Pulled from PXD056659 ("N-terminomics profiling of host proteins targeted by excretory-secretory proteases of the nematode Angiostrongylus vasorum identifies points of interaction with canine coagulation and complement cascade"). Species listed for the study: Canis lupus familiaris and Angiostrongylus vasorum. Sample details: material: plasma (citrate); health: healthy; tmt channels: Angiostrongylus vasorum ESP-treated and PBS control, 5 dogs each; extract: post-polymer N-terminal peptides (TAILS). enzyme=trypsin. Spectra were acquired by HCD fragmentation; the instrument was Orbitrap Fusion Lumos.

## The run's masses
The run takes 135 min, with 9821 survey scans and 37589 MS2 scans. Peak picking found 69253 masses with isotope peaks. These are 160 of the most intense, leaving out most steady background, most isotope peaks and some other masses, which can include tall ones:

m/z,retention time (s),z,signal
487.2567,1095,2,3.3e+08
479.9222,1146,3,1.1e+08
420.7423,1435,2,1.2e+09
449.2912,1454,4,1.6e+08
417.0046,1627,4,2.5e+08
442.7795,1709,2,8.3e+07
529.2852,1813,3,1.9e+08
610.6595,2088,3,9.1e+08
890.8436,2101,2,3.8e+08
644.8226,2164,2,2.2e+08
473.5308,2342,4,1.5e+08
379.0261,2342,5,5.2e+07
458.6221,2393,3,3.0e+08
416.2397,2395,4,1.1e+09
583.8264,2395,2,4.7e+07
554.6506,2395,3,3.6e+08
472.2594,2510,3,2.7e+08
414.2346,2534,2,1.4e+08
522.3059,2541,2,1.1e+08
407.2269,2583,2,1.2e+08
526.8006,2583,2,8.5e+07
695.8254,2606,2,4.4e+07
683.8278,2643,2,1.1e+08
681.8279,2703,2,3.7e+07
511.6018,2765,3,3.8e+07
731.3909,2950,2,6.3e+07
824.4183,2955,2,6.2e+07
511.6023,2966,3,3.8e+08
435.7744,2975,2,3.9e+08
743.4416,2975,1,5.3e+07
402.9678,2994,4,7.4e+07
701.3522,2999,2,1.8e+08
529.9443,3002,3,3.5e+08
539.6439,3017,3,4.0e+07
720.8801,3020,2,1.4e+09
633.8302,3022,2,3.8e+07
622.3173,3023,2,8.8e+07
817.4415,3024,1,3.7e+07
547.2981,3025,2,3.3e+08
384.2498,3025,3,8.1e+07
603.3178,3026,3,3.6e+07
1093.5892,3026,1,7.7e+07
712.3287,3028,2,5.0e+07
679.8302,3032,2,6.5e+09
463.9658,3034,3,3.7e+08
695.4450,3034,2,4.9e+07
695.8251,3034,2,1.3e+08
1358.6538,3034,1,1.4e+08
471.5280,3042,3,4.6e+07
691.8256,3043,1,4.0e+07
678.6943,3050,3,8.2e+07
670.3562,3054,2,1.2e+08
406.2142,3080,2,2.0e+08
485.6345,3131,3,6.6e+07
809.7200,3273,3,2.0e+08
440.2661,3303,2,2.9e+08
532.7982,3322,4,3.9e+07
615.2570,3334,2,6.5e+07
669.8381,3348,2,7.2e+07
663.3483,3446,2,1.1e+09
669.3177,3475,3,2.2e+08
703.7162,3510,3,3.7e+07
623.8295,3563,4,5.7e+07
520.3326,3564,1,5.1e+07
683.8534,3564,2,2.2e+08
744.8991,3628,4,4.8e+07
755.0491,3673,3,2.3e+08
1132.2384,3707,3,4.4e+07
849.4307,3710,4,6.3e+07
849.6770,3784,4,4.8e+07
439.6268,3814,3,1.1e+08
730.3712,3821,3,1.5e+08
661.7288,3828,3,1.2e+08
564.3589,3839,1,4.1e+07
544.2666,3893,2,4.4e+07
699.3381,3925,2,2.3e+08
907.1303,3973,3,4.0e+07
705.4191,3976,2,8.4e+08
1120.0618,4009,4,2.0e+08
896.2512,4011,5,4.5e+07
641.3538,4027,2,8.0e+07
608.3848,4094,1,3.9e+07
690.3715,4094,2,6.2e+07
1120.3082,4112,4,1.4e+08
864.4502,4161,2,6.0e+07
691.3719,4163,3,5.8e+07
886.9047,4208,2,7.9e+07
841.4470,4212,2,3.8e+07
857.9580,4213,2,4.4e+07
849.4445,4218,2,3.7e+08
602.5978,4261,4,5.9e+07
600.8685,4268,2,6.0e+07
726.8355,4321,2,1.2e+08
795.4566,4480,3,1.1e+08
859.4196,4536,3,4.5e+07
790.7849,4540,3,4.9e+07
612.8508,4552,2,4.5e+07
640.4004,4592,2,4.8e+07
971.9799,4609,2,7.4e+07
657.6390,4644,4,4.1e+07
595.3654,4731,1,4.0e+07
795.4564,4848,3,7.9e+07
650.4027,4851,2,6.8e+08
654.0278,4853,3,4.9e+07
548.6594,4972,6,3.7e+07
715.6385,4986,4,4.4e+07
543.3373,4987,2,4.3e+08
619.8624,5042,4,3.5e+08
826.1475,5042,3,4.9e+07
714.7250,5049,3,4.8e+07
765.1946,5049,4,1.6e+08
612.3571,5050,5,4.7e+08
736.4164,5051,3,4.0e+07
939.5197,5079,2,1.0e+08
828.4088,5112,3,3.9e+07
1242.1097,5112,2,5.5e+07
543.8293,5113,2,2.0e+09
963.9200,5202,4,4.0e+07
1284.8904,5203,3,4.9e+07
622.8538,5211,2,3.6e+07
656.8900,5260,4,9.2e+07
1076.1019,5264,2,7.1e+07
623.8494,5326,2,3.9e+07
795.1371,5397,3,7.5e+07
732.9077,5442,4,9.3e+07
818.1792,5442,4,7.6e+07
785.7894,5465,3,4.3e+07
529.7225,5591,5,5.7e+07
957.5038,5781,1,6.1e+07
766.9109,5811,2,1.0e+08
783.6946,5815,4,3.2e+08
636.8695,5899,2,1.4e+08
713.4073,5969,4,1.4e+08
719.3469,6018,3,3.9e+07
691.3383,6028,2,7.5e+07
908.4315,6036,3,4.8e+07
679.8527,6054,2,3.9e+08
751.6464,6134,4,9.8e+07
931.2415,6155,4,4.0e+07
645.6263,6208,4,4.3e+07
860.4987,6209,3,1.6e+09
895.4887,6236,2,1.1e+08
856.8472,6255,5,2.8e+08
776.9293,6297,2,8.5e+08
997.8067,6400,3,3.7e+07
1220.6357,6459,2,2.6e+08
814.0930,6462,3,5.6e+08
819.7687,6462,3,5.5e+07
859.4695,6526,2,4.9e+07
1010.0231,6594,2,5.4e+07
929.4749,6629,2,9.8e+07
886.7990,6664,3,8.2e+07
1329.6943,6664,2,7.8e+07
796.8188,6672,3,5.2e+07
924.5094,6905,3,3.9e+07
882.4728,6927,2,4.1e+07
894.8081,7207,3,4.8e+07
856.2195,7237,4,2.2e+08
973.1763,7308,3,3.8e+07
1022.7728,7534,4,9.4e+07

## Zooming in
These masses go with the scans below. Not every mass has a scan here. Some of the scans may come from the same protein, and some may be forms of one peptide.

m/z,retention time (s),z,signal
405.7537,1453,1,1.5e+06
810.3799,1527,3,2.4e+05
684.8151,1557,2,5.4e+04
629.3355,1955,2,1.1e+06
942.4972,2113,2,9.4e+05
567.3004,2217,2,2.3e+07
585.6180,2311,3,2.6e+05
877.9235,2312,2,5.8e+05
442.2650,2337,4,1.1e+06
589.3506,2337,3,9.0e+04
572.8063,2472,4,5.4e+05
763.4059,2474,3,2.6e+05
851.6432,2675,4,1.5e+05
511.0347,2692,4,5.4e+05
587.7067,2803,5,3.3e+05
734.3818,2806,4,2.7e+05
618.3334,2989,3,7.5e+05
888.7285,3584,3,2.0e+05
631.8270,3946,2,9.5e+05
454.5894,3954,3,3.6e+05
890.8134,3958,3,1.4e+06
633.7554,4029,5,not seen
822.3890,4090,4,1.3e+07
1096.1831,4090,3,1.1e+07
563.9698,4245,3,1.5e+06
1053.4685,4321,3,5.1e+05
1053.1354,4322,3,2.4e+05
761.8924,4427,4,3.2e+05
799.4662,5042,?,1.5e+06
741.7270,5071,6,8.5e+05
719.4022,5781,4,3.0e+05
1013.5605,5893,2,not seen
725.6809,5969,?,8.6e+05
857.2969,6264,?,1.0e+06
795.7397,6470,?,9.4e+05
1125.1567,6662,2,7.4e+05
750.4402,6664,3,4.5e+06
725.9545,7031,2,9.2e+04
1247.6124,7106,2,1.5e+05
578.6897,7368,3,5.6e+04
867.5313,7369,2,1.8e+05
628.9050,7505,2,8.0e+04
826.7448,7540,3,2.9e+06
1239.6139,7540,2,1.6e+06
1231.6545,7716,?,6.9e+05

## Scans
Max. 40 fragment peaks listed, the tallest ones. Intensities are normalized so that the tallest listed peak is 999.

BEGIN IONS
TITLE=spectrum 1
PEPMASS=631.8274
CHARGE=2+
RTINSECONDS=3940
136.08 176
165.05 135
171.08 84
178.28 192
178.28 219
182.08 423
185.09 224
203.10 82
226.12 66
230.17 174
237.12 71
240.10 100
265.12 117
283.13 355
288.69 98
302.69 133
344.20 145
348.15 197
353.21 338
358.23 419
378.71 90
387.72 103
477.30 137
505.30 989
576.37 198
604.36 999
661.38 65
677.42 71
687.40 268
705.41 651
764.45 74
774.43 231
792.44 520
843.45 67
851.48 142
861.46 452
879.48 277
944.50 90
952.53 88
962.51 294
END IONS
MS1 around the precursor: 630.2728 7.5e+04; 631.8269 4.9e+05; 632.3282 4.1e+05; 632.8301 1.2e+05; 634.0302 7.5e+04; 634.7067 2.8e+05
Matches: {"[+229.1629]-QFVTSSTTY": "very strong"}
Fragment matches: 136.08 immonium Y, 182.08 y(1)+, 185.09 int. TT-H2O, 203.10 int. TT, 230.17 tag ion, 265.12 y(2)-H2O+, 283.13 y(2)+, 358.23 b(1)+, 477.30 a(2)+, 505.30 b(2)+, 576.37 a(3)+, 604.36 b(3)+, 677.42 a(4)+, 687.40 b(4)-H2O+, 705.41 b(4)+, 764.45 a(5)+, 774.43 b(5)-H2O+, 792.44 b(5)+, 851.48 a(6)+, 861.46 b(6)-H2O+, 879.48 b(6)+, 962.51 b(7)-H2O+

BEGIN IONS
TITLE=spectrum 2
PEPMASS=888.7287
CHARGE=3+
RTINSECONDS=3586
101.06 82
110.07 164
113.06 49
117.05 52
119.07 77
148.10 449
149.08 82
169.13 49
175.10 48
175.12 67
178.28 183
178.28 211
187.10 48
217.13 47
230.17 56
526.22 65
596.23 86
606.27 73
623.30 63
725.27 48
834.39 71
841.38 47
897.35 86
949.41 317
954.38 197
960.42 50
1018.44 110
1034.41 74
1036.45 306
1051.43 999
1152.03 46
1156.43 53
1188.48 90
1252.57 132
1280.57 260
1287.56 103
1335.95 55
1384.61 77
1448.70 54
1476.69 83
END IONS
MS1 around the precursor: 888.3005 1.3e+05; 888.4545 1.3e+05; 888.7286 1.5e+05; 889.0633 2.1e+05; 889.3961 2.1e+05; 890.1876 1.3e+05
Matches: {"[+229.1629]-SC[+57.0215]EK[+100.0160]DSPFPVHPGTAEC[+57.0215]C[+57.0215]TR": "strong"}
Fragment matches: 110.07 immonium H, 175.12 y(1)+, 230.17 tag ion, 526.22 y(9)++, 596.23 y(4)+, 606.27 b(3)+, 725.27 y(5)+, 834.39 b(4)+, 897.35 y(7)+, 949.41 b(5)+, 954.38 y(8)+, 1018.44 b(6)-H2O+, 1034.41 y(9)-NH3+, 1036.45 b(6)+, 1051.43 y(9)+, 1188.48 y(10)+, 1252.57 a(8)+, 1280.57 b(8)+, 1287.56 y(11)+, 1384.61 y(12)+, 1448.70 a(10)+, 1476.69 b(10)+

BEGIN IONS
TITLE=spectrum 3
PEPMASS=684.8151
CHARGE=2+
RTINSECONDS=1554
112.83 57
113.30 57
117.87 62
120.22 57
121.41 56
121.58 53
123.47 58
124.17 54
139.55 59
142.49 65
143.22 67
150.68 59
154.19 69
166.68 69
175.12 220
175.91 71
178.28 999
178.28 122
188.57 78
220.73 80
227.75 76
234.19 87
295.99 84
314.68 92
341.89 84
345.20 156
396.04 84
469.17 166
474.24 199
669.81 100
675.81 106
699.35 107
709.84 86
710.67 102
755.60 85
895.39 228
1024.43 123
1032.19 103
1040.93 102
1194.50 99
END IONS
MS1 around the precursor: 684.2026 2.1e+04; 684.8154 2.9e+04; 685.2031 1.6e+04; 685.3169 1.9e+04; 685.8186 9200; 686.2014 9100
Matches: {"[+229.1629]-DEDFQESNR": "very weak"}
Fragment matches: 175.12 y(1)+, 345.20 b(1)+, 474.24 b(2)+, 675.81 prec-H2O++, 895.39 y(7)+, 1024.43 y(8)+, 1194.50 b(8)+

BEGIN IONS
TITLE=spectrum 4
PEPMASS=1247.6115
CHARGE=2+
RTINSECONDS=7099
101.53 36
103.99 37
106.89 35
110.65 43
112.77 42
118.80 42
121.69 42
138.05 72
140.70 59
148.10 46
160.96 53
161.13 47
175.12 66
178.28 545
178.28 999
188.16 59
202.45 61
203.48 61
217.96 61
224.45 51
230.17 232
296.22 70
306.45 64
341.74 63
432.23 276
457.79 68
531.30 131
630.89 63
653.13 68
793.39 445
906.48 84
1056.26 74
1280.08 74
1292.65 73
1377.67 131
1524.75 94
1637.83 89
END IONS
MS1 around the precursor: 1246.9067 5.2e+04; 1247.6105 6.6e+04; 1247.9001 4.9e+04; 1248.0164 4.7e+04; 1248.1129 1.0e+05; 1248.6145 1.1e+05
Matches: {"[+229.1629]-SDVFDIFPGTYQTVEM[+15.9949]FPR": "moderate", "[+229.1629]-SDVFDIFP[+15.9949]GTYQTVEMFPR": "very weak"}
These differ only in where the modification sits.
Fragment matches under the best match: 175.12 y(1)+, 230.17 tag ion, 432.23 b(2)+, 531.30 b(3)+, 793.39 b(5)+, 906.48 b(6)+, 1377.67 y(12)-CH4SO+, 1524.75 y(13)-CH4SO+, 1637.83 y(14)-CH4SO+

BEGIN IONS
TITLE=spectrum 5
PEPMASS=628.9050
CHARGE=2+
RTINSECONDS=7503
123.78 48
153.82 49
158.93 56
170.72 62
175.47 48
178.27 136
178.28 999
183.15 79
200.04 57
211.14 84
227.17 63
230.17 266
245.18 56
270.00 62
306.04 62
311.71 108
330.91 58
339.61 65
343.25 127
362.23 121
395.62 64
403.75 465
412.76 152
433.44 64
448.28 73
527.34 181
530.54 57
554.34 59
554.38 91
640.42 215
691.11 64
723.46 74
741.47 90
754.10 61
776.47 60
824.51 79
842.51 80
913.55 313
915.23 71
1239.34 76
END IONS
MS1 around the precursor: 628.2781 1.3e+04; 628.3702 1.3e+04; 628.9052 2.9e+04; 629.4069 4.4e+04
Matches: {"[+229.1629]-IPSLTTAVLL": "very strong"}
Fragment matches: 227.17 y(2)-H2O+, 230.17 tag ion, 245.18 y(2)+, 343.25 b(1)+, 527.34 b(3)+, 640.42 b(4)+, 723.46 b(5)-H2O+, 741.47 b(5)+, 824.51 b(6)-H2O+, 842.51 b(6)+, 913.55 b(7)+

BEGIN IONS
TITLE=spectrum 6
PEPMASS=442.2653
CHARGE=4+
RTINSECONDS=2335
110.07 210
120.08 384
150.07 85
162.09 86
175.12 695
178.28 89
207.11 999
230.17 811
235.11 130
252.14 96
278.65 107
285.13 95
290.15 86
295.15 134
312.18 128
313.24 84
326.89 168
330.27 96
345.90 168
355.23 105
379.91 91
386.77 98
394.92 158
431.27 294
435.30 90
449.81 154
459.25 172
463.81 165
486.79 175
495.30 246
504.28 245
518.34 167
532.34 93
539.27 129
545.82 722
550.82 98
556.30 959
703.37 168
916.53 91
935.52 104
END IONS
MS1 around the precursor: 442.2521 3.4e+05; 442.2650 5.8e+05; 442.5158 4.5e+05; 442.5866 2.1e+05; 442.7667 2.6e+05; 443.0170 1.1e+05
Matches: {"GPGK[+229.1629]K[+229.1629]HFPFHR": "very strong"}
Fragment matches: 110.07 immonium H, 120.08 immonium F, 175.12 y(1)+, 230.17 tag ion, 278.65 y(4)++, 295.15 y(2)-NH3+, 312.18 y(2)+, 355.23 b(6)+++, 459.25 y(3)+, 463.81 b(5)++, 532.34 b(6)++, 539.27 y(4)-NH3+, 556.30 y(4)+, 703.37 y(5)+

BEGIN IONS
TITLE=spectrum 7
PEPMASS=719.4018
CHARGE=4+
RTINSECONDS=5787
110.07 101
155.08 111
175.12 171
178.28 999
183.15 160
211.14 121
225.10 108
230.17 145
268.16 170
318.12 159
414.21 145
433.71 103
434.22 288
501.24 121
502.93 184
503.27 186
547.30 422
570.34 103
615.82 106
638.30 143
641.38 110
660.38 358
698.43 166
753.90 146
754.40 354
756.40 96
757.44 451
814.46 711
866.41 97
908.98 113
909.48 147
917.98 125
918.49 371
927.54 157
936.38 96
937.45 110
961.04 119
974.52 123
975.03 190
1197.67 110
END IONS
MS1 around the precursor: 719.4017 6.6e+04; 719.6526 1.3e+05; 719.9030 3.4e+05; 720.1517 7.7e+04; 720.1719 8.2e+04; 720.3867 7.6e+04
Matches: {"IYHSHIDAPK[+229.1629]DIASGLIGPLIVC[+57.0215]R": "very strong"}
Fragment matches: 110.07 immonium H, 155.08 int. GP, 175.12 y(1)+, 183.15 int. PL-CO, 211.14 int. PL, 225.10 int. HS, 230.17 tag ion, 268.16 int. IGP, 318.12 y(2)-NH3+, 414.21 b(3)+, 433.71 b(7)++, 434.22 y(3)+, 501.24 b(4)+, 502.93 b(11)+++, 503.27 b(11)+++ isotope, 547.30 y(4)+, 570.34 int. PK[+229.1629]D, 638.30 b(5)+, 641.38 int. DAPK[+229.1629], 660.38 y(5)+, 753.90 b(11)++, 757.44 y(6)+, 814.46 y(7)+, 866.41 b(7)+, 908.98 b(15)-H2O++, 909.48 b(15)-H2O++ isotope, 917.98 b(15)++, 927.54 y(8)+, 937.45 b(8)+, 974.52 b(16)++, 975.03 b(16)++ isotope

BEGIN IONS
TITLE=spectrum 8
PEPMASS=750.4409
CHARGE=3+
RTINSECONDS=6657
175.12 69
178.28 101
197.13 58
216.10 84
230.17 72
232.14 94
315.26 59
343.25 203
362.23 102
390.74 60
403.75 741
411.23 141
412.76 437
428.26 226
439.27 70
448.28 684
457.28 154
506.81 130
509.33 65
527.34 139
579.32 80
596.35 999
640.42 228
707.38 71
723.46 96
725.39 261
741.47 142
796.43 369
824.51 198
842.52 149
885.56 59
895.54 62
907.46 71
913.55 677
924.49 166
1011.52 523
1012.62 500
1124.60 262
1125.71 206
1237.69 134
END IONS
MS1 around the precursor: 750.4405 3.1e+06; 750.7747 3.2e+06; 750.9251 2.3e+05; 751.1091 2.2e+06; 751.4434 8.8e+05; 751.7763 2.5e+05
Against scan 5, the neutral mass is about 992.51 Da heavier. Recurring here: that scan's b(1)+, b(3)+, b(4)+, b(5)+, b(6)+ and b(7)+. Shifted by that mass: that scan's y(2)+ to 1237.69 (y(12)+ here).
Matches: {"[+229.1629]-IPSLTTAVLLSQAEPAPVGR": "very strong"}
Fragment matches: 175.12 y(1)+, 197.13 int. PV, 216.10 int. SQ, 230.17 tag ion, 232.14 y(2)+, 315.26 a(1)+, 343.25 b(1)+, 411.23 y(4)-NH3+, 428.26 y(4)+, 509.33 b(3)-H2O+, 527.34 b(3)+, 579.32 y(6)-NH3+, 596.35 y(6)+, 640.42 b(4)+, 707.38 y(7)-H2O+, 723.46 b(5)-H2O+, 725.39 y(7)+, 741.47 b(5)+, 796.43 y(8)+, 824.51 b(6)-H2O+, 842.52 b(6)+, 885.56 a(7)+, 895.54 b(7)-H2O+, 907.46 y(9)-NH3+, 913.55 b(7)+, 924.49 y(9)+, 1011.52 y(10)+, 1012.62 b(8)+, 1124.60 y(11)+, 1125.71 b(9)+, 1237.69 y(12)+

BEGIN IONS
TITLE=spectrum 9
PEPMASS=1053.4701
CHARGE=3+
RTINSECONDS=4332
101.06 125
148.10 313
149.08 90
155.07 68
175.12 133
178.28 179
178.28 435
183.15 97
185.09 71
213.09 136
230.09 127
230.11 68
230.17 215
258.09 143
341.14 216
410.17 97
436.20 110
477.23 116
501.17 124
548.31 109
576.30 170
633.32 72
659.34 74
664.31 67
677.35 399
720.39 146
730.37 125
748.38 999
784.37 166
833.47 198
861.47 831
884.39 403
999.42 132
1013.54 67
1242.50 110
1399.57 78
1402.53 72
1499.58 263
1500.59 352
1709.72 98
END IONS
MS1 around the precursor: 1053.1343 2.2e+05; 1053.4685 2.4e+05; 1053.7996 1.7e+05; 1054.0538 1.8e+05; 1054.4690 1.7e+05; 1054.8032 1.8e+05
Matches: {"[+229.1629]-SC[+57.0215]VTAIPDQC[+57.0215]SPLPC[+57.0215]NEDGYK[+100.0160]TC[+57.0215]R via the M+1 peak": "strong"}
Fragment matches: 175.12 y(1)+, 185.09 int. SP, 213.09 int. PD, 230.09 int. PC[+57.0215]-CO, 230.17 tag ion, 258.09 int. PC[+57.0215], 341.14 int. PDQ, 436.20 y(3)+, 477.23 b(2)+, 501.17 int. PDQC[+57.0215], 548.31 a(3)+, 576.30 b(3)+, 659.34 b(4)-H2O+, 664.31 y(4)+, 677.35 b(4)+, 720.39 a(5)+, 730.37 b(5)-H2O+, 748.38 b(5)+, 833.47 a(6)+, 861.47 b(6)+, 884.39 y(6)+, 999.42 y(7)+, 1242.50 y(9)+, 1402.53 y(10)+, 1499.58 y(11)+, 1500.59 y(11)+ isotope, 1709.72 y(13)+

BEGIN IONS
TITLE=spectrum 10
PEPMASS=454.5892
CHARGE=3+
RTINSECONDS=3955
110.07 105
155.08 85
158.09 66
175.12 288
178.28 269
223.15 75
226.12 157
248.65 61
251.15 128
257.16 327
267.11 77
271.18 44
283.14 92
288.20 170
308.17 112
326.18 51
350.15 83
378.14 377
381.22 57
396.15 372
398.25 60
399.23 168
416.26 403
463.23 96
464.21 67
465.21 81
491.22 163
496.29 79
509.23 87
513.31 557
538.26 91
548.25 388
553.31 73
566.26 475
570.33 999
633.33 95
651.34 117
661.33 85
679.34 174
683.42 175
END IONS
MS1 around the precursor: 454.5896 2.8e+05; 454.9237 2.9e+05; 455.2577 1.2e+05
Matches: {"EEHLGILGPQLR": "very strong"}
Fragment matches: 110.07 immonium H, 155.08 int. GP, 158.09 y(1)-NH3+, 175.12 y(1)+, 223.15 int. HL-CO, 226.12 int. PQ, 248.65 y(4)-NH3++, 251.15 int. HL, 257.16 y(4)++, 267.11 int. EH, 271.18 y(2)-NH3+, 283.14 int. GPQ, 288.20 y(2)+, 308.17 int. HLG, 378.14 b(3)-H2O+, 396.15 b(3)+, 398.25 y(3)-H2O+, 399.23 y(3)-NH3+, 416.26 y(3)+, 491.22 b(4)-H2O+, 496.29 y(4)-NH3+, 509.23 b(4)+, 513.31 y(4)+, 538.26 a(5)+, 548.25 b(5)-H2O+, 553.31 y(5)-NH3+, 566.26 b(5)+, 570.33 y(5)+, 651.34 a(6)+, 661.33 b(6)-H2O+, 679.34 b(6)+, 683.42 y(6)+

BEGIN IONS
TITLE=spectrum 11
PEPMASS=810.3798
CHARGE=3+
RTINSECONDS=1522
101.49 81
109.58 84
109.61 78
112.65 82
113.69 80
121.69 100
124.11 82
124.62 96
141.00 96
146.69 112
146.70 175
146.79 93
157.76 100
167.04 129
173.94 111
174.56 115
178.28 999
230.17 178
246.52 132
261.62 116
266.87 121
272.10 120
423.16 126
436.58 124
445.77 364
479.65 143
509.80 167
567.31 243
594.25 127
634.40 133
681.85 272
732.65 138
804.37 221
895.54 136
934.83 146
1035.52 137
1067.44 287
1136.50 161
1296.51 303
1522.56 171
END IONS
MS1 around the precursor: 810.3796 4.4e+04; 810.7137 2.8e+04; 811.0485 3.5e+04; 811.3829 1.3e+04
Matches: {"[+229.1629]-STK[+229.1629]DQDNDSTTENC[+57.0215]AER": "moderate"}
Fragment matches: 230.17 tag ion, 445.77 b(4)++, 509.80 b(5)++, 567.31 b(6)++, 681.85 b(8)++, 804.37 prec-H2O+++, 1067.44 y(9)+, 1296.51 y(11)+, 1522.56 y(13)-NH3+

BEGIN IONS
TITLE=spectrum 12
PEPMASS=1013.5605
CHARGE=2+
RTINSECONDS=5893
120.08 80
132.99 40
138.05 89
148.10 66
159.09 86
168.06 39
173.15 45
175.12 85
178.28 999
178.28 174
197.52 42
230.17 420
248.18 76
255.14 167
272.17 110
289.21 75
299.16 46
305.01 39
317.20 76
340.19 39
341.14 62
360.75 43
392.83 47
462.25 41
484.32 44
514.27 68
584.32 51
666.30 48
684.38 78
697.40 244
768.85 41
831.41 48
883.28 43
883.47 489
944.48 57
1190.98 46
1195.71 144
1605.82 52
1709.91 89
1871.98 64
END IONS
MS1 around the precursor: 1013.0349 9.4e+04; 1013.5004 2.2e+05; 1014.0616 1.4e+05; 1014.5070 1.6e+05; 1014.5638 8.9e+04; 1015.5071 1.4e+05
Matches: {"[+229.1629]-SPSQSDINQITQLLPR": "strong"}
Fragment matches: 175.12 y(1)+, 230.17 tag ion, 255.14 y(2)-NH3+, 272.17 y(2)+, 289.21 a(1)+, 317.20 b(1)+, 831.41 b(6)+, 944.48 b(7)+, 1195.71 y(10)+, 1709.91 y(15)+

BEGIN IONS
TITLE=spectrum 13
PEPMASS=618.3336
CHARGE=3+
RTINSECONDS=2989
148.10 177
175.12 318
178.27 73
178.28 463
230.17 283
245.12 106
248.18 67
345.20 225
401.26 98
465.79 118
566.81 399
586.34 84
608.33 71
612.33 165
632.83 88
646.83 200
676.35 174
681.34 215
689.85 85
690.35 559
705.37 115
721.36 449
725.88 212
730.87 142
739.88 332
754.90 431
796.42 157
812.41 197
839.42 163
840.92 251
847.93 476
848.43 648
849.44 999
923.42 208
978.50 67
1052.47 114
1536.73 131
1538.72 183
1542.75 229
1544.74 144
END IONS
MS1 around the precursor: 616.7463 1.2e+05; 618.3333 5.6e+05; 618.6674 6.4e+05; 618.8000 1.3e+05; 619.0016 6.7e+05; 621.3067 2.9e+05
Matches: {"[+229.1629]-DVK[+229.1629]ESDC[+57.0215]SVLSR": "very strong"}
Fragment matches: 175.12 y(1)+, 230.17 tag ion, 245.12 y(2)-NH3+, 345.20 b(1)+, 401.26 b(3)++, 465.79 b(4)++, 566.81 b(6)++, 612.33 prec-H2O+++, 646.83 b(7)++, 681.34 b(8)-H2O++, 690.35 b(8)++, 705.37 y(10)++, 721.36 y(6)+, 730.87 b(9)-H2O++, 739.88 b(9)++, 754.90 y(11)++, 796.42 b(10)++, 923.42 y(8)+, 1052.47 y(9)+

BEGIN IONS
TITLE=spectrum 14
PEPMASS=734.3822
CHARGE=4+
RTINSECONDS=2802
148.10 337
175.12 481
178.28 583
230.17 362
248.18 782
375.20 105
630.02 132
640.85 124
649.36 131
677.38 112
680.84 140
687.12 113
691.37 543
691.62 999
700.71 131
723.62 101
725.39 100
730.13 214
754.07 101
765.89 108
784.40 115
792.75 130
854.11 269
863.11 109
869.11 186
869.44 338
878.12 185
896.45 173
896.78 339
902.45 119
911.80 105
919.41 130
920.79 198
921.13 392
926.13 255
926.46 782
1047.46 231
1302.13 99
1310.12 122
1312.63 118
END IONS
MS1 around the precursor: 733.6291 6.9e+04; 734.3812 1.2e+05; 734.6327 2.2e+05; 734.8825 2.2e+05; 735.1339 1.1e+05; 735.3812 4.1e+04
Matches: {"[+229.1629]-GDSAFESK[+229.1629]SYK[+229.1629]GAGEAGTEAER": "strong"}
Fragment matches: 175.12 y(1)+, 230.17 tag ion, 375.20 y(3)+, 630.02 b(11)+++, 640.85 b(8)++, 730.13 prec-NH3++++, 765.89 b(10)++, 784.40 y(13)++, 854.11 b(19)+++, 919.41 y(9)+, 920.79 b(21)+++, 921.13 b(21)+++ isotope, 1047.46 y(11)+

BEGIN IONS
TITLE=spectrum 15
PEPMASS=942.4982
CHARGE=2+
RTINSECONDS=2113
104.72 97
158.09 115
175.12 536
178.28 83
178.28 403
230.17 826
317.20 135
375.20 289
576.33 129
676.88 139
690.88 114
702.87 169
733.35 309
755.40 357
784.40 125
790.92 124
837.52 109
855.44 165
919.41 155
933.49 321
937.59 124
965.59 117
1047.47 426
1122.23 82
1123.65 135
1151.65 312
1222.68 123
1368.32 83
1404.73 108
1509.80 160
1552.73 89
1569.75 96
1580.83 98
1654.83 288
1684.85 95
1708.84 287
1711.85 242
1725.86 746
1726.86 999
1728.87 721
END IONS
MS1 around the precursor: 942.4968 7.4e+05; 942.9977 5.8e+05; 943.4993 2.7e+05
Relative to scan 14, this peptide measures about 1050.52 Da lighter. Recurring here: that scan's y(1)+, y(3)+, y(9)+, y(11)+ and y(13)++.
Matches: {"[+229.1629]-SYK[+229.1629]GAGEAGTEAER": "very strong"}
Fragment matches: 158.09 y(1)-NH3+, 175.12 y(1)+, 230.17 tag ion, 317.20 b(1)+, 375.20 y(3)+, 576.33 b(7)++, 690.88 b(10)++, 702.87 y(12)++, 733.35 y(7)+, 755.40 b(11)++, 784.40 y(13)++, 790.92 b(12)++, 837.52 b(3)+, 855.44 b(13)++, 919.41 y(9)+, 933.49 prec-H2O++, 937.59 a(5)+, 965.59 b(5)+, 1047.47 y(11)+, 1123.65 a(7)+, 1151.65 b(7)+, 1222.68 b(8)+, 1404.73 y(12)+, 1509.80 b(11)+, 1580.83 b(12)+

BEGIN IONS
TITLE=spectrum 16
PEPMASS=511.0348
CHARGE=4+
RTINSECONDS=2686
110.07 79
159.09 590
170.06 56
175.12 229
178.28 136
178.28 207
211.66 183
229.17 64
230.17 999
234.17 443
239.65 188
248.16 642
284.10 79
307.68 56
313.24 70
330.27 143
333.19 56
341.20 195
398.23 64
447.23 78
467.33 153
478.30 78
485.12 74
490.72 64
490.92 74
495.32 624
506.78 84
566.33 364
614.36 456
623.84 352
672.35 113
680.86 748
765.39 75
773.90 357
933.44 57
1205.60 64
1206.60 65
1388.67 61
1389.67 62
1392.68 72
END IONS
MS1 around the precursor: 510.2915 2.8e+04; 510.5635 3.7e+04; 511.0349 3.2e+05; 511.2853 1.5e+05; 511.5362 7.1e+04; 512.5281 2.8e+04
Matches: {"K[+229.1629]HWNDC[+57.0215]K[+229.1629]PALSAR": "strong"}
Fragment matches: 110.07 immonium H, 159.09 immonium W, 175.12 y(1)+, 230.17 tag ion, 239.65 b(2)-NH3++, 248.16 b(2)++, 307.68 y(6)++, 330.27 a(1)+, 333.19 y(3)+, 341.20 b(3)++, 398.23 b(4)++, 467.33 a(2)+, 478.30 b(2)-NH3+, 495.32 b(2)+, 506.78 prec-NH3++++, 566.33 y(8)++, 614.36 y(6)+, 623.84 y(9)++, 672.35 y(10)-NH3++, 680.86 y(10)++, 765.39 y(11)-NH3++, 773.90 y(11)++

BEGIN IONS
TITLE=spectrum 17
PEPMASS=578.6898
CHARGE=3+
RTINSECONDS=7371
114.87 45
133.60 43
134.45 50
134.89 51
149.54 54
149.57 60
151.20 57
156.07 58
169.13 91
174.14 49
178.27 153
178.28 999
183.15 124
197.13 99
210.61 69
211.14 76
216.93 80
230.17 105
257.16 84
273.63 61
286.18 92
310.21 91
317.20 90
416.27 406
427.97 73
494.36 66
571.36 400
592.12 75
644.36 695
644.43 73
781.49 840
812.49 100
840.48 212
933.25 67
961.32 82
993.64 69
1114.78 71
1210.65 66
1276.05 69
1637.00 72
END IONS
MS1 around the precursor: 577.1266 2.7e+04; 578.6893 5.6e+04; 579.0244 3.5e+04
Matches: {"[+229.1629]-SVPMPVLPLPVLSR": "very strong"}
Fragment matches: 169.13 int. VP-CO, 183.15 int. LP-CO, 197.13 int. VP, 211.14 int. LP, 230.17 tag ion, 286.18 y(5)++, 310.21 int. PVL, 317.20 b(1)+, 416.27 b(2)+, 571.36 y(5)+, 644.36 b(4)+, 781.49 y(7)+, 812.49 a(6)+, 840.48 b(6)+, 993.64 y(9)+

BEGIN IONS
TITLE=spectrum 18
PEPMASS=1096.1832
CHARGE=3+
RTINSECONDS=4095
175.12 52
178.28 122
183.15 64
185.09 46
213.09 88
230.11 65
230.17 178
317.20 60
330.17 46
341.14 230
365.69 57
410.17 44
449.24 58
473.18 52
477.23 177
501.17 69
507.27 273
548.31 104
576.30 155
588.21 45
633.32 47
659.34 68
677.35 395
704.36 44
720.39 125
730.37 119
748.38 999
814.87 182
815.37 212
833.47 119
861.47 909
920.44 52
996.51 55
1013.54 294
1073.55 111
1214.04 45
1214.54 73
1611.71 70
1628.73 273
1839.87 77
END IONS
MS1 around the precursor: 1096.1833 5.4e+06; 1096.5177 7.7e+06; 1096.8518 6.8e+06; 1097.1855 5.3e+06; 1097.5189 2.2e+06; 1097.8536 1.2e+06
Matches: {"[+229.1629]-SC[+57.0215]VTAIPDQC[+57.0215]SPLPC[+57.0215]NEDGYK[+229.1629]TC[+57.0215]R": "strong"}
Fragment matches: 175.12 y(1)+, 185.09 int. SP, 213.09 int. PD, 230.17 tag ion, 317.20 b(1)+, 341.14 int. PDQ, 449.24 a(2)+, 473.18 int. QC[+57.0215]SP, 477.23 b(2)+, 501.17 int. PDQC[+57.0215], 507.27 y(6)++, 548.31 a(3)+, 576.30 b(3)+, 588.21 int. PDQC[+57.0215]S, 659.34 b(4)-H2O+, 677.35 b(4)+, 720.39 a(5)+, 730.37 b(5)-H2O+, 748.38 b(5)+, 814.87 y(11)++, 815.37 y(11)++ isotope, 833.47 a(6)+, 861.47 b(6)+, 996.51 y(6)-NH3+, 1013.54 y(6)+, 1073.55 b(8)+, 1611.71 y(11)-NH3+, 1628.73 y(11)+

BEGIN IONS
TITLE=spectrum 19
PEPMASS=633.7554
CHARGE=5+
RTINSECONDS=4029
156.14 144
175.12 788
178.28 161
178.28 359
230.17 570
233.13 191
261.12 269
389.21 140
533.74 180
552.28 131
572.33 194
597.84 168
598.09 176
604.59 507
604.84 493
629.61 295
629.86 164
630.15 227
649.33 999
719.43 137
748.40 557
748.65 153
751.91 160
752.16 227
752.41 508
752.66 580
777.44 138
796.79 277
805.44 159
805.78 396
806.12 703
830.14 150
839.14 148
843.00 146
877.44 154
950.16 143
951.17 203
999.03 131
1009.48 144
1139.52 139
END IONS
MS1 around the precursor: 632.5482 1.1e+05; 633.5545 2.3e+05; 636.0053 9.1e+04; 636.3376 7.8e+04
Matches: {"[+229.1629]-THEK[+229.1629]GRPSTTLK[+229.1629]MMEVPYVDR via the M+2 peak": "strong"}
Fragment matches: 175.12 y(1)+, 230.17 tag ion, 389.21 y(3)+, 552.28 y(4)+, 649.33 y(5)+, 748.40 y(6)+, 777.44 b(10)++, 805.44 y(11)++, 805.78 b(15)+++, 806.12 b(15)+++ isotope, 877.44 y(7)+, 1139.52 y(9)+

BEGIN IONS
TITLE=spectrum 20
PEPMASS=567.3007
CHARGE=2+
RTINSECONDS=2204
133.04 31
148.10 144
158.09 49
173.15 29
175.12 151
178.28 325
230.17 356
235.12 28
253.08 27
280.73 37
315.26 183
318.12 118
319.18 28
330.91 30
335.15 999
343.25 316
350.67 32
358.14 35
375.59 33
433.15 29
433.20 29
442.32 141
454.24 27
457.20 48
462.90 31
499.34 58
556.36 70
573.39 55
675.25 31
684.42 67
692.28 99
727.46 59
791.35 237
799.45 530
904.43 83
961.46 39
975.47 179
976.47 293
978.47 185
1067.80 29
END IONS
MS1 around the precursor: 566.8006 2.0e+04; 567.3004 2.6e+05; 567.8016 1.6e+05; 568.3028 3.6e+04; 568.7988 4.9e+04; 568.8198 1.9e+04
Matches: {"[+229.1629]-IVGGQDC[+57.0215]R": "very strong"}
Fragment matches: 133.04 immonium C(cam), 158.09 y(1)-NH3+, 175.12 y(1)+, 230.17 tag ion, 315.26 a(1)+, 318.12 y(2)-NH3+, 335.15 y(2)+, 343.25 b(1)+, 358.14 int. GGQD, 433.15 y(3)-NH3+, 442.32 b(2)+, 499.34 b(3)+, 556.36 b(4)+, 675.25 y(6)-NH3+, 684.42 b(5)+, 692.28 y(6)+, 791.35 y(7)+, 799.45 b(6)+

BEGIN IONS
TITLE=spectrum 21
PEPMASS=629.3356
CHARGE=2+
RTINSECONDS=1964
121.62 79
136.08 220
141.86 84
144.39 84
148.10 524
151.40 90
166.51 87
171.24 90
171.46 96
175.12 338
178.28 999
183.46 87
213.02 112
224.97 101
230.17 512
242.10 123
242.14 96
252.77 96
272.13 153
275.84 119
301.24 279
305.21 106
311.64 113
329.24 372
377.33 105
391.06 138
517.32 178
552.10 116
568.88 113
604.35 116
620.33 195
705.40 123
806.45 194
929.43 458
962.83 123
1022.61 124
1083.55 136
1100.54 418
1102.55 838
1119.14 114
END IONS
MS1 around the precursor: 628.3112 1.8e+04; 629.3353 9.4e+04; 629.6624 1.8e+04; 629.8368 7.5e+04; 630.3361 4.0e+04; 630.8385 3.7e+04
Matches: {"[+229.1629]-VTSSTTYNR": "very strong"}
Fragment matches: 136.08 immonium Y, 175.12 y(1)+, 230.17 tag ion, 272.13 y(2)-NH3+, 301.24 a(1)+, 329.24 b(1)+, 517.32 b(3)+, 604.35 b(4)+, 620.33 prec-H2O++, 705.40 b(5)+, 806.45 b(6)+, 929.43 y(8)+, 1083.55 b(8)+

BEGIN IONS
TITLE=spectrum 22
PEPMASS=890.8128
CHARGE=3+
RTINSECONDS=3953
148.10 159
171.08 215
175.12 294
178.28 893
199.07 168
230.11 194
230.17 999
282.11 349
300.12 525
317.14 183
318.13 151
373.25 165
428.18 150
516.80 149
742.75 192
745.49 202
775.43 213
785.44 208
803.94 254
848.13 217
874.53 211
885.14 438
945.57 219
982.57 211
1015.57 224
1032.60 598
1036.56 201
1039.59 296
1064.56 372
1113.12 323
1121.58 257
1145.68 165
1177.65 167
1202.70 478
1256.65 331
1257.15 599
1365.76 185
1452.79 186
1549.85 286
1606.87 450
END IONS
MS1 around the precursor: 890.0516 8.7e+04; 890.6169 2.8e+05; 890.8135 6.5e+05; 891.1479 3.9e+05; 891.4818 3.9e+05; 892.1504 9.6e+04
Matches: {"[+42.0106]-SSTQFNK[+229.1629]GPSYGLSAEVK[+229.1629]NR": "very strong"}
Fragment matches: 175.12 y(1)+, 199.07 b(2)-H2O+, 230.11 int. TQ, 230.17 tag ion, 300.12 b(3)-H2O+, 317.14 int. STQ, 318.13 b(3)+, 373.25 y(4)++, 428.18 b(4)-H2O+, 516.80 y(7)++, 745.49 y(4)+, 775.43 y(12)++, 803.94 y(13)++, 874.53 y(5)+, 885.14 prec-NH3+++, 945.57 y(6)+, 982.57 y(14)++, 1015.57 y(7)-NH3+, 1032.60 y(7)+, 1036.56 a(7)+, 1039.59 y(15)++, 1064.56 b(7)+, 1113.12 y(16)++, 1121.58 b(8)+, 1145.68 y(8)+, 1202.70 y(9)+, 1365.76 y(10)+, 1452.79 y(11)+, 1549.85 y(12)+, 1606.87 y(13)+

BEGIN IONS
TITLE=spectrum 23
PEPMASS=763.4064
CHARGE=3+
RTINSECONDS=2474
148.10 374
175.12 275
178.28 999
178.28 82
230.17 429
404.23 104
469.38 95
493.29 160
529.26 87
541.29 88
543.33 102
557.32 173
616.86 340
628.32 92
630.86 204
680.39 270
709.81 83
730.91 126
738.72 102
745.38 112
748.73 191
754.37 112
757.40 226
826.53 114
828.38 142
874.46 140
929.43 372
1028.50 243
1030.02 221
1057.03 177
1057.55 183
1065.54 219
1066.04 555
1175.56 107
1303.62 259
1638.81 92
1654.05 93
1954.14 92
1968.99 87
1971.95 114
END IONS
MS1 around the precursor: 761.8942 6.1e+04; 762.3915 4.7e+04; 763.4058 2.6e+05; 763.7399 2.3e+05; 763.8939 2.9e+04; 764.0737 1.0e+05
Matches: {"[+229.1629]-SSHSK[+229.1629]QFVTSSTTYNR": "very strong"}
Fragment matches: 175.12 y(1)+, 230.17 tag ion, 404.23 b(2)+, 493.29 b(5)++, 541.29 b(3)+, 557.32 b(6)++, 628.32 b(4)+, 630.86 b(7)++, 680.39 b(8)++, 730.91 b(9)++, 757.40 prec-H2O+++, 828.38 y(7)+, 874.46 y(13)++, 929.43 y(8)+, 1028.50 y(9)+, 1057.55 b(15)++, 1175.56 y(10)+, 1303.62 y(11)+

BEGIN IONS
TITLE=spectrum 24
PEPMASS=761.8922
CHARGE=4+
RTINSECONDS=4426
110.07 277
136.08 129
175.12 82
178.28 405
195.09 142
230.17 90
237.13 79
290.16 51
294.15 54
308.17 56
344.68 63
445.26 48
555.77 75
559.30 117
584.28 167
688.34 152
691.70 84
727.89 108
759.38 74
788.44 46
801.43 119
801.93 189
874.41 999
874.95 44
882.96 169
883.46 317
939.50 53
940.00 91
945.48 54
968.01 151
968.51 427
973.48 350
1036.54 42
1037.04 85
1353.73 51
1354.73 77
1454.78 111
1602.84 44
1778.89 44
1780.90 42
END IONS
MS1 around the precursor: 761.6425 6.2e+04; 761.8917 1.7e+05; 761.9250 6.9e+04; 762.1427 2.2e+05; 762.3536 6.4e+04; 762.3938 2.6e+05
Matches: {"[+229.1629]-SAGNEADVHGIYFTGNTYLSK[+229.1629]GER": "very strong"}
Fragment matches: 110.07 immonium H, 136.08 immonium Y, 175.12 y(1)+, 195.09 int. HG, 230.17 tag ion, 237.13 int. VH, 294.15 int. VHG, 308.17 int. HGI, 445.26 b(3)+, 555.77 b(9)++, 559.30 b(4)+, 584.28 b(10)++, 688.34 b(5)+, 727.89 y(11)++, 759.38 b(6)+, 788.44 y(5)-NH3+, 801.43 y(12)++, 801.93 y(12)++ isotope, 874.41 b(7)+, 882.96 y(13)++, 883.46 y(13)++ isotope, 939.50 y(14)++, 940.00 y(14)++ isotope, 945.48 a(8)+, 968.01 y(15)++, 973.48 b(8)+, 1036.54 y(16)++, 1037.04 y(16)++ isotope, 1353.73 y(10)+, 1354.73 y(10)+ isotope, 1454.78 y(11)+

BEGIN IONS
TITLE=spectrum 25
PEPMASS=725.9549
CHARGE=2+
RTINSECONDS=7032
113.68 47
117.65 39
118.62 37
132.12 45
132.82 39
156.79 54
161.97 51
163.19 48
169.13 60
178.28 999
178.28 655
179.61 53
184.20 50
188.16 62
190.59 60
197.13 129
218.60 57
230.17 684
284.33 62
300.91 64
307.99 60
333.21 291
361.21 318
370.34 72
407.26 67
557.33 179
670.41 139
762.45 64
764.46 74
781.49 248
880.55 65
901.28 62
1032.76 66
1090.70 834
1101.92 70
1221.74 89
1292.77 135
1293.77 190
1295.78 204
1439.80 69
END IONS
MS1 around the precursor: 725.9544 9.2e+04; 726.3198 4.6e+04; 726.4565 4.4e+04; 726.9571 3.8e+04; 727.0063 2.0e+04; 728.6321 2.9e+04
Compared with scan 17, the neutral mass is about 283.15 Da lighter. Recurring here: scan 17's y(7)+. Moved by the same mass: scan 17's b(4)+ to 361.21 (b(1)+ here), b(6)+ to 557.33 (b(3)+ here).
Matches: {"[+229.1629]-MPVLPLPVLSR": "moderate"}
Fragment matches: 230.17 tag ion, 333.21 a(1)+, 361.21 b(1)+, 407.26 int. PVLP, 557.33 b(3)+, 670.41 b(4)+, 764.46 y(7)-NH3+, 781.49 y(7)+, 880.55 b(6)+, 1090.70 y(10)+

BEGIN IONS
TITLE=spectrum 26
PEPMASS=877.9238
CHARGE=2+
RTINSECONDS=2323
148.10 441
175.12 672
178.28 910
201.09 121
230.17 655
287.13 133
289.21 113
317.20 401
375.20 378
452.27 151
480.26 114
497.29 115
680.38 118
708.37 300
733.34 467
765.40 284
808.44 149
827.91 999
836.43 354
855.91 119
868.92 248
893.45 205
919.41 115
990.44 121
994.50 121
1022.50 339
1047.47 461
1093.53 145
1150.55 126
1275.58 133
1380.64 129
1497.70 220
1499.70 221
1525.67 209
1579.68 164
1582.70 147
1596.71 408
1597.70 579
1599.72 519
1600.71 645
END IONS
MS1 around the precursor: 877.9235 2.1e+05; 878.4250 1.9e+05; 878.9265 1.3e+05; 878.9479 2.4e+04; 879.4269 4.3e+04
Relative to scan 15, this peptide measures about 129.15 Da lighter. Shared peaks include that scan's b(1)+, y(1)+, y(3)+, y(7)+, y(9)+ and y(11)+. Shifted by that mass: scan 15's b(3)+ to 708.37, b(5)+ to 836.43, b(7)+ to 1022.50, b(8)+ to 1093.53, b(11)+ to 1380.64.
Matches: {"[+229.1629]-SYK[+100.0160]GAGEAGTEAER": "strong"}
Fragment matches: 175.12 y(1)+, 201.09 int. EA, 230.17 tag ion, 287.13 y(2)-NH3+, 289.21 a(1)+, 317.20 b(1)+, 375.20 y(3)+, 452.27 a(2)+, 480.26 b(2)+, 680.38 a(3)+, 708.37 b(3)+, 733.34 y(7)+, 765.40 b(4)+, 808.44 a(5)+, 836.43 b(5)+, 868.92 prec-H2O++, 893.45 b(6)+, 919.41 y(9)+, 990.44 y(10)+, 994.50 a(7)+, 1022.50 b(7)+, 1047.47 y(11)+, 1093.53 b(8)+, 1150.55 b(9)+, 1275.58 y(12)+, 1380.64 b(11)+

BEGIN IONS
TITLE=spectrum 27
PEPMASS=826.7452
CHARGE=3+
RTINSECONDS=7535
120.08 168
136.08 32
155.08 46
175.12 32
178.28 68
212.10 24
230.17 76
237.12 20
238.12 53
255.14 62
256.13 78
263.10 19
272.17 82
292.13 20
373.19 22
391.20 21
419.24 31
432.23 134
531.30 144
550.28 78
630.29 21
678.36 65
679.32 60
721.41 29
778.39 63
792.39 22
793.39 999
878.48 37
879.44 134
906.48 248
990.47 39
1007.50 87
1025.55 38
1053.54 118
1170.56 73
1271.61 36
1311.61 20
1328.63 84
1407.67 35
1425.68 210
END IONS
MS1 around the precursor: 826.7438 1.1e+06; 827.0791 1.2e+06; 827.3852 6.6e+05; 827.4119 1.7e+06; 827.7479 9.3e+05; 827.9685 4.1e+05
Matches: {"[+229.1629]-SDVFDIFPGTYQTVEMFPR": "very strong"}
Fragment matches: 120.08 immonium F, 136.08 immonium Y, 155.08 int. PG, 175.12 y(1)+, 230.17 tag ion, 238.12 int. PGT-H2O, 255.14 y(2)-NH3+, 256.13 int. PGT, 263.10 int. FD, 272.17 y(2)+, 292.13 int. YQ, 419.24 y(3)+, 432.23 b(2)+, 531.30 b(3)+, 550.28 y(4)+, 678.36 b(4)+, 679.32 y(5)+, 778.39 y(6)+, 793.39 b(5)+, 878.48 a(6)+, 879.44 y(7)+, 906.48 b(6)+, 990.47 y(8)-NH3+, 1007.50 y(8)+, 1025.55 a(7)+, 1053.54 b(7)+, 1170.56 y(9)+, 1271.61 y(10)+, 1328.63 y(11)+, 1407.67 y(12)-H2O+, 1425.68 y(12)+

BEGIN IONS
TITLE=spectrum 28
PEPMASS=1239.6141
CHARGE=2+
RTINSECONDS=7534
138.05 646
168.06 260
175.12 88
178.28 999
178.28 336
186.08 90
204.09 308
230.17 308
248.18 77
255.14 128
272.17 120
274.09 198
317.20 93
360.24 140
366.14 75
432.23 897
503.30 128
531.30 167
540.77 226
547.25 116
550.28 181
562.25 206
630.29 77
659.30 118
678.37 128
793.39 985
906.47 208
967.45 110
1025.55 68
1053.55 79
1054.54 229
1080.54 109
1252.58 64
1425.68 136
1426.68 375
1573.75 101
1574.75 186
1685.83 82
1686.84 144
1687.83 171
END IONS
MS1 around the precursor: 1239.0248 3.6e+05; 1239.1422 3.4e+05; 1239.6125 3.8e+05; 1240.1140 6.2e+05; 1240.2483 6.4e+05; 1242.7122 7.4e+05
Same neutral mass as scan 27, at another charge and at about the same time. Shared peaks include that scan's b(4)+, b(5)+, b(6)+, b(7)+, y(1)+, y(2)+, y(4)+ and y(12)+.
Matches: {"[+229.1629]-SDVFDIFPGTYQTVEMFPR": "very strong"}
Fragment matches: 175.12 y(1)+, 230.17 tag ion, 255.14 y(2)-NH3+, 272.17 y(2)+, 317.20 b(1)+, 432.23 b(2)+, 503.30 a(3)+, 531.30 b(3)+, 547.25 int. PGTYQ, 550.28 y(4)+, 678.37 b(4)+, 793.39 b(5)+, 906.47 b(6)+, 1025.55 a(7)+, 1053.55 b(7)+, 1425.68 y(12)+, 1685.83 y(14)+, 1686.84 y(14)+ isotope, 1687.83 y(14)+ 2nd isotope

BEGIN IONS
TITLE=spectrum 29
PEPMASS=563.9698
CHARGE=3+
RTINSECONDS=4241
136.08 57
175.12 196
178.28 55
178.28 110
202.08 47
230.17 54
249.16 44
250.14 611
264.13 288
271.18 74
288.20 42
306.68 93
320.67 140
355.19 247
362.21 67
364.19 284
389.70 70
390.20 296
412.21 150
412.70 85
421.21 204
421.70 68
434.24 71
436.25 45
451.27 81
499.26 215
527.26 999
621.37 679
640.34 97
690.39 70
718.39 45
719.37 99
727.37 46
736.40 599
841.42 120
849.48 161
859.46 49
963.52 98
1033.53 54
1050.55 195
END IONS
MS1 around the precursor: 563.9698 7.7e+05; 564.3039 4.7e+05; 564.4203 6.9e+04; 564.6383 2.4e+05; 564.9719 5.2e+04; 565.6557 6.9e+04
Matches: {"[+229.1629]-C[+57.0215]HLSNLN[+0.9840]GLYLR": "very strong"}
Fragment matches: 136.08 immonium Y, 175.12 y(1)+, 202.08 int. SN, 230.17 tag ion, 264.13 b(2)++, 271.18 y(2)-NH3+, 288.20 y(2)+, 320.67 b(3)++, 355.19 b(4)-H2O++, 362.21 a(1)+, 364.19 b(4)++, 390.20 b(1)+, 412.21 b(5)-H2O++, 412.70 b(5)-NH3++, 421.21 b(5)++, 434.24 y(3)-NH3+, 451.27 y(3)+, 499.26 a(2)+, 527.26 b(2)+, 621.37 y(5)+, 640.34 b(3)+, 719.37 y(6)-NH3+, 727.37 b(4)+, 736.40 y(6)+, 841.42 b(5)+, 849.48 y(7)+, 963.52 y(8)+, 1033.53 y(9)-NH3+, 1050.55 y(9)+

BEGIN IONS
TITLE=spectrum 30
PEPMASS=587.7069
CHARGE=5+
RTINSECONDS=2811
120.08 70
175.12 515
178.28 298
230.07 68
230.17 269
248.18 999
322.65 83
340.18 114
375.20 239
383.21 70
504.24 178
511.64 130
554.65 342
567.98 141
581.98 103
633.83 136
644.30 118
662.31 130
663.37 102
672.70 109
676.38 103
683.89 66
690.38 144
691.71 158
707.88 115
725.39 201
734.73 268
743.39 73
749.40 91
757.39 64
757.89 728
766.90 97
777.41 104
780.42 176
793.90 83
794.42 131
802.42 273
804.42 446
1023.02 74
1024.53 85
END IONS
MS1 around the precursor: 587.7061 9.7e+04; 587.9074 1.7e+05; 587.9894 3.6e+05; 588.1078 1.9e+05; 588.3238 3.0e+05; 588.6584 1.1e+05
Matches: {"[+229.1629]-GDSAFESK[+229.1629]SYK[+229.1629]GAGEAGTEAER": "strong"}
Fragment matches: 120.08 immonium F, 175.12 y(1)+, 230.17 tag ion, 322.65 y(6)-H2O++, 375.20 y(3)+, 504.24 y(4)+, 644.30 y(6)-H2O+, 662.31 y(6)+, 672.70 b(13)+++, 691.71 b(14)+++, 734.73 b(15)+++, 743.39 y(17)+++, 777.41 b(17)+++

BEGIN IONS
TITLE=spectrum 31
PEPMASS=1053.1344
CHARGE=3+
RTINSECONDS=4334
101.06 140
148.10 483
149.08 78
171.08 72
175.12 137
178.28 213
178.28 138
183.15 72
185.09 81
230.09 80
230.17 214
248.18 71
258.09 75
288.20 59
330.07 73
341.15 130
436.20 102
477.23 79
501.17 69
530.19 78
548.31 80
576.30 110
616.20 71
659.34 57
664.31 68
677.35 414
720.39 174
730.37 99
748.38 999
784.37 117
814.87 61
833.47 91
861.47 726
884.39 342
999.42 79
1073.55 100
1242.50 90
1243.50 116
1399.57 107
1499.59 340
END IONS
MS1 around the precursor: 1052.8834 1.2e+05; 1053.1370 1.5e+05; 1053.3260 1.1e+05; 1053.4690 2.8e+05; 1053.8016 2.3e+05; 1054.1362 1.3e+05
Compared with scan 18, the neutral mass is about 129.15 Da lighter. The peaks in common include scan 18's b(2)+, b(3)+, b(4)+, b(5)+, b(6)+, b(8)+ and y(1)+. Moved by the same mass: that scan's y(6)+ to 884.39, y(11)+ to 1499.59.
Matches: {"[+229.1629]-SC[+57.0215]VTAIPDQC[+57.0215]SPLPC[+57.0215]NEDGYK[+100.0160]TC[+57.0215]R": "strong"}
Fragment matches: 175.12 y(1)+, 185.09 int. SP, 230.09 int. PC[+57.0215]-CO, 230.17 tag ion, 258.09 int. PC[+57.0215], 341.15 int. PDQ, 436.20 y(3)+, 477.23 b(2)+, 501.17 int. PDQC[+57.0215], 548.31 a(3)+, 576.30 b(3)+, 616.20 int. PC[+57.0215]NED, 659.34 b(4)-H2O+, 664.31 y(4)+, 677.35 b(4)+, 720.39 a(5)+, 730.37 b(5)-H2O+, 748.38 b(5)+, 833.47 a(6)+, 861.47 b(6)+, 884.39 y(6)+, 999.42 y(7)+, 1073.55 b(8)+, 1242.50 y(9)+, 1243.50 y(9)+ isotope, 1499.59 y(11)+

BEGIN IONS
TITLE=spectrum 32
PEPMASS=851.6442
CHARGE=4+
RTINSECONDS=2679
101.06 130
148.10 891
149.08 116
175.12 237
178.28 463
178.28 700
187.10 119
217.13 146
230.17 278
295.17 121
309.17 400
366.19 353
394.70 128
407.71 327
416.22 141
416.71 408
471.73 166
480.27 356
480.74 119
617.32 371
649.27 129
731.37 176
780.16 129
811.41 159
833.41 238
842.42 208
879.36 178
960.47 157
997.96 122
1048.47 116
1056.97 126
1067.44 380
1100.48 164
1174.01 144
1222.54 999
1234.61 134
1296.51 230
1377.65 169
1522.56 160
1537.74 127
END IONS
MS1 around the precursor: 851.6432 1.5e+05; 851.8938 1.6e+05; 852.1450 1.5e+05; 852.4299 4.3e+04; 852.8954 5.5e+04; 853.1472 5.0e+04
Matches: {"[+229.1629]-SYHNTQPFSTK[+229.1629]DQDNDSTTENC[+57.0215]AER": "very strong"}
Fragment matches: 175.12 y(1)+, 230.17 tag ion, 309.17 b(3)++, 366.19 b(4)++, 407.71 b(5)-H2O++, 416.71 b(5)++, 471.73 b(6)-H2O++, 480.27 b(2)+, 480.74 b(6)++, 617.32 b(3)+, 649.27 y(5)+, 731.37 b(4)+, 879.36 y(7)+, 960.47 b(6)+, 1056.97 y(16)++, 1067.44 y(9)+, 1100.48 y(17)++, 1174.01 y(18)++, 1222.54 y(19)++, 1296.51 y(11)+, 1522.56 y(13)-NH3+

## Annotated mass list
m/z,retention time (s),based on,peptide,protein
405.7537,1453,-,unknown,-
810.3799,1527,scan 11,[+229.1629]-STK[+229.1629]DQDNDSTTENC[+57.0215]AER (uncertain),"FCN2, if the peptide is right"
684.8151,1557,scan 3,[+229.1629]-DEDFQESNR (only a guess),"Ceruloplasmin (A0A8C0S5L9), if the peptide is right"
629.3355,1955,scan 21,[+229.1629]-VTSSTTYNR,FGA
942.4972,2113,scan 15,[+229.1629]-SYK[+229.1629]GAGEAGTEAER,FGA
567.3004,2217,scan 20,[+229.1629]-IVGGQDC[+57.0215]R,F10
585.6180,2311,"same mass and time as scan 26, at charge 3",[+229.1629]-SYK[+100.0160]GAGEAGTEAER,FGA
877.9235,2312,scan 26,[+229.1629]-SYK[+100.0160]GAGEAGTEAER,FGA
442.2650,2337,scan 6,GPGK[+229.1629]K[+229.1629]HFPFHR,FETUB
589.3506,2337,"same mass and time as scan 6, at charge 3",GPGK[+229.1629]K[+229.1629]HFPFHR,FETUB
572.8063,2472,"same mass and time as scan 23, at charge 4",[+229.1629]-SSHSK[+229.1629]QFVTSSTTYNR,FGA
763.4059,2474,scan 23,[+229.1629]-SSHSK[+229.1629]QFVTSSTTYNR,FGA
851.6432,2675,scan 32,[+229.1629]-SYHNTQPFSTK[+229.1629]DQDNDSTTENC[+57.0215]AER,FCN2
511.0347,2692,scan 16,K[+229.1629]HWNDC[+57.0215]K[+229.1629]PALSAR,FETUB
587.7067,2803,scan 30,[+229.1629]-GDSAFESK[+229.1629]SYK[+229.1629]GAGEAGTEAER,FGA
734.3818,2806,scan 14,[+229.1629]-GDSAFESK[+229.1629]SYK[+229.1629]GAGEAGTEAER,FGA
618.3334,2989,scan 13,[+229.1629]-DVK[+229.1629]ESDC[+57.0215]SVLSR,FETUB
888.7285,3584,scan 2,[+229.1629]-SC[+57.0215]EK[+100.0160]DSPFPVHPGTAEC[+57.0215]C[+57.0215]TR,Vitamin D-binding protein (A0A8P0TJY2)
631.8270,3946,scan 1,[+229.1629]-QFVTSSTTY,FGA
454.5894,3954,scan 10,EEHLGILGPQLR,Ceruloplasmin (A0A8C0S5L9)
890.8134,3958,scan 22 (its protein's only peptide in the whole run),[+42.0106]-SSTQFNK[+229.1629]GPSYGLSAEVK[+229.1629]NR,CNN2 (rests on one peptide)
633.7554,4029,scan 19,[+229.1629]-THEK[+229.1629]GRPSTTLK[+229.1629]MMEVPYVDR via the M+2 peak,F10
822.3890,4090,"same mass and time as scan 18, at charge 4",[+229.1629]-SC[+57.0215]VTAIPDQC[+57.0215]SPLPC[+57.0215]NEDGYK[+229.1629]TC[+57.0215]R,PROS1
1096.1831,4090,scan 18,[+229.1629]-SC[+57.0215]VTAIPDQC[+57.0215]SPLPC[+57.0215]NEDGYK[+229.1629]TC[+57.0215]R,PROS1
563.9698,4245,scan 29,[+229.1629]-C[+57.0215]HLSNLN[+0.9840]GLYLR,FCN2
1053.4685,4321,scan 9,[+229.1629]-SC[+57.0215]VTAIPDQC[+57.0215]SPLPC[+57.0215]NEDGYK[+100.0160]TC[+57.0215]R via the M+1 peak,PROS1
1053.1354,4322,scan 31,[+229.1629]-SC[+57.0215]VTAIPDQC[+57.0215]SPLPC[+57.0215]NEDGYK[+100.0160]TC[+57.0215]R,PROS1
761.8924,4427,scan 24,[+229.1629]-SAGNEADVHGIYFTGNTYLSK[+229.1629]GER,Ceruloplasmin (A0A8C0S5L9)
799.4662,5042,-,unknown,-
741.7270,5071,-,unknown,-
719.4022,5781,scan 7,IYHSHIDAPK[+229.1629]DIASGLIGPLIVC[+57.0215]R,Ceruloplasmin (A0A8C0S5L9)
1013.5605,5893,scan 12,[+229.1629]-SPSQSDINQITQLLPR,APOB
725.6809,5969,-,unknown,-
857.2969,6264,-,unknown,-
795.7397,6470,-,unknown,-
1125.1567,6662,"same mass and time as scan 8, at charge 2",[+229.1629]-IPSLTTAVLLSQAEPAPVGR,HGFAC
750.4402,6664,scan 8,[+229.1629]-IPSLTTAVLLSQAEPAPVGR,HGFAC
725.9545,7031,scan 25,[+229.1629]-MPVLPLPVLSR (uncertain),"FETUB, if the peptide is right"
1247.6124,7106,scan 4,[+229.1629]-SDVFDIFPGTYQTVEM[+15.9949]FPR (site uncertain),Ceruloplasmin (A0A8C0S5L9)
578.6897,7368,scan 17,[+229.1629]-SVPMPVLPLPVLSR,FETUB
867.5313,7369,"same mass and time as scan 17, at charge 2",[+229.1629]-SVPMPVLPLPVLSR,FETUB
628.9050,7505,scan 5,[+229.1629]-IPSLTTAVLL,HGFAC
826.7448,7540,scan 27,[+229.1629]-SDVFDIFPGTYQTVEMFPR,Ceruloplasmin (A0A8C0S5L9)
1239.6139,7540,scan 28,[+229.1629]-SDVFDIFPGTYQTVEMFPR,Ceruloplasmin (A0A8C0S5L9)
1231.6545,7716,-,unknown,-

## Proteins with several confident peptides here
- Scans 1, 14, 15, 21, 23, 26 and 30: 5 peptides of Fibrinogen alpha chain (FGA, A0A8I3NBI4, Canis lupus). These scans cover residues 614-651 of its 907 residues.
- Scans 4, 7, 10, 24, 27 and 28: 4 peptides of Ceruloplasmin (CP, A0A8C0S5L9, Canis lupus). These scans cover residues 178-201, 648-671, 802-813 and 1013-1031 of its 1094 residues. Scan 3 may belong here too.
- Scans 5 and 8: 2 peptides of Hepatocyte growth factor activator serine proteases (HGFAC, Q6QNF4, Canis lupus). These scans cover residues 371-390 of its 654 residues.
- Scans 6, 13, 16 and 17: 4 peptides of Histidine-rich glycoprotein (FETUB, A0A8C0NY37, Canis lupus). These scans cover residues 20-33, 242-266 and 587-597 of its 670 residues. Scan 25 may belong here too.
- Scans 19 and 20: 2 peptides of Coagulation factor X (F10, A0A8C0S477, Canis lupus). These scans cover residues 247-254 and 379-399 of its 493 residues.
- Scans 29 and 32: 2 peptides of Ficolin 2 (FCN2, A0A8C0PRX5, Canis lupus). These scans cover residues 245-269 and 279-290 of its 322 residues. Scan 11 may belong here too.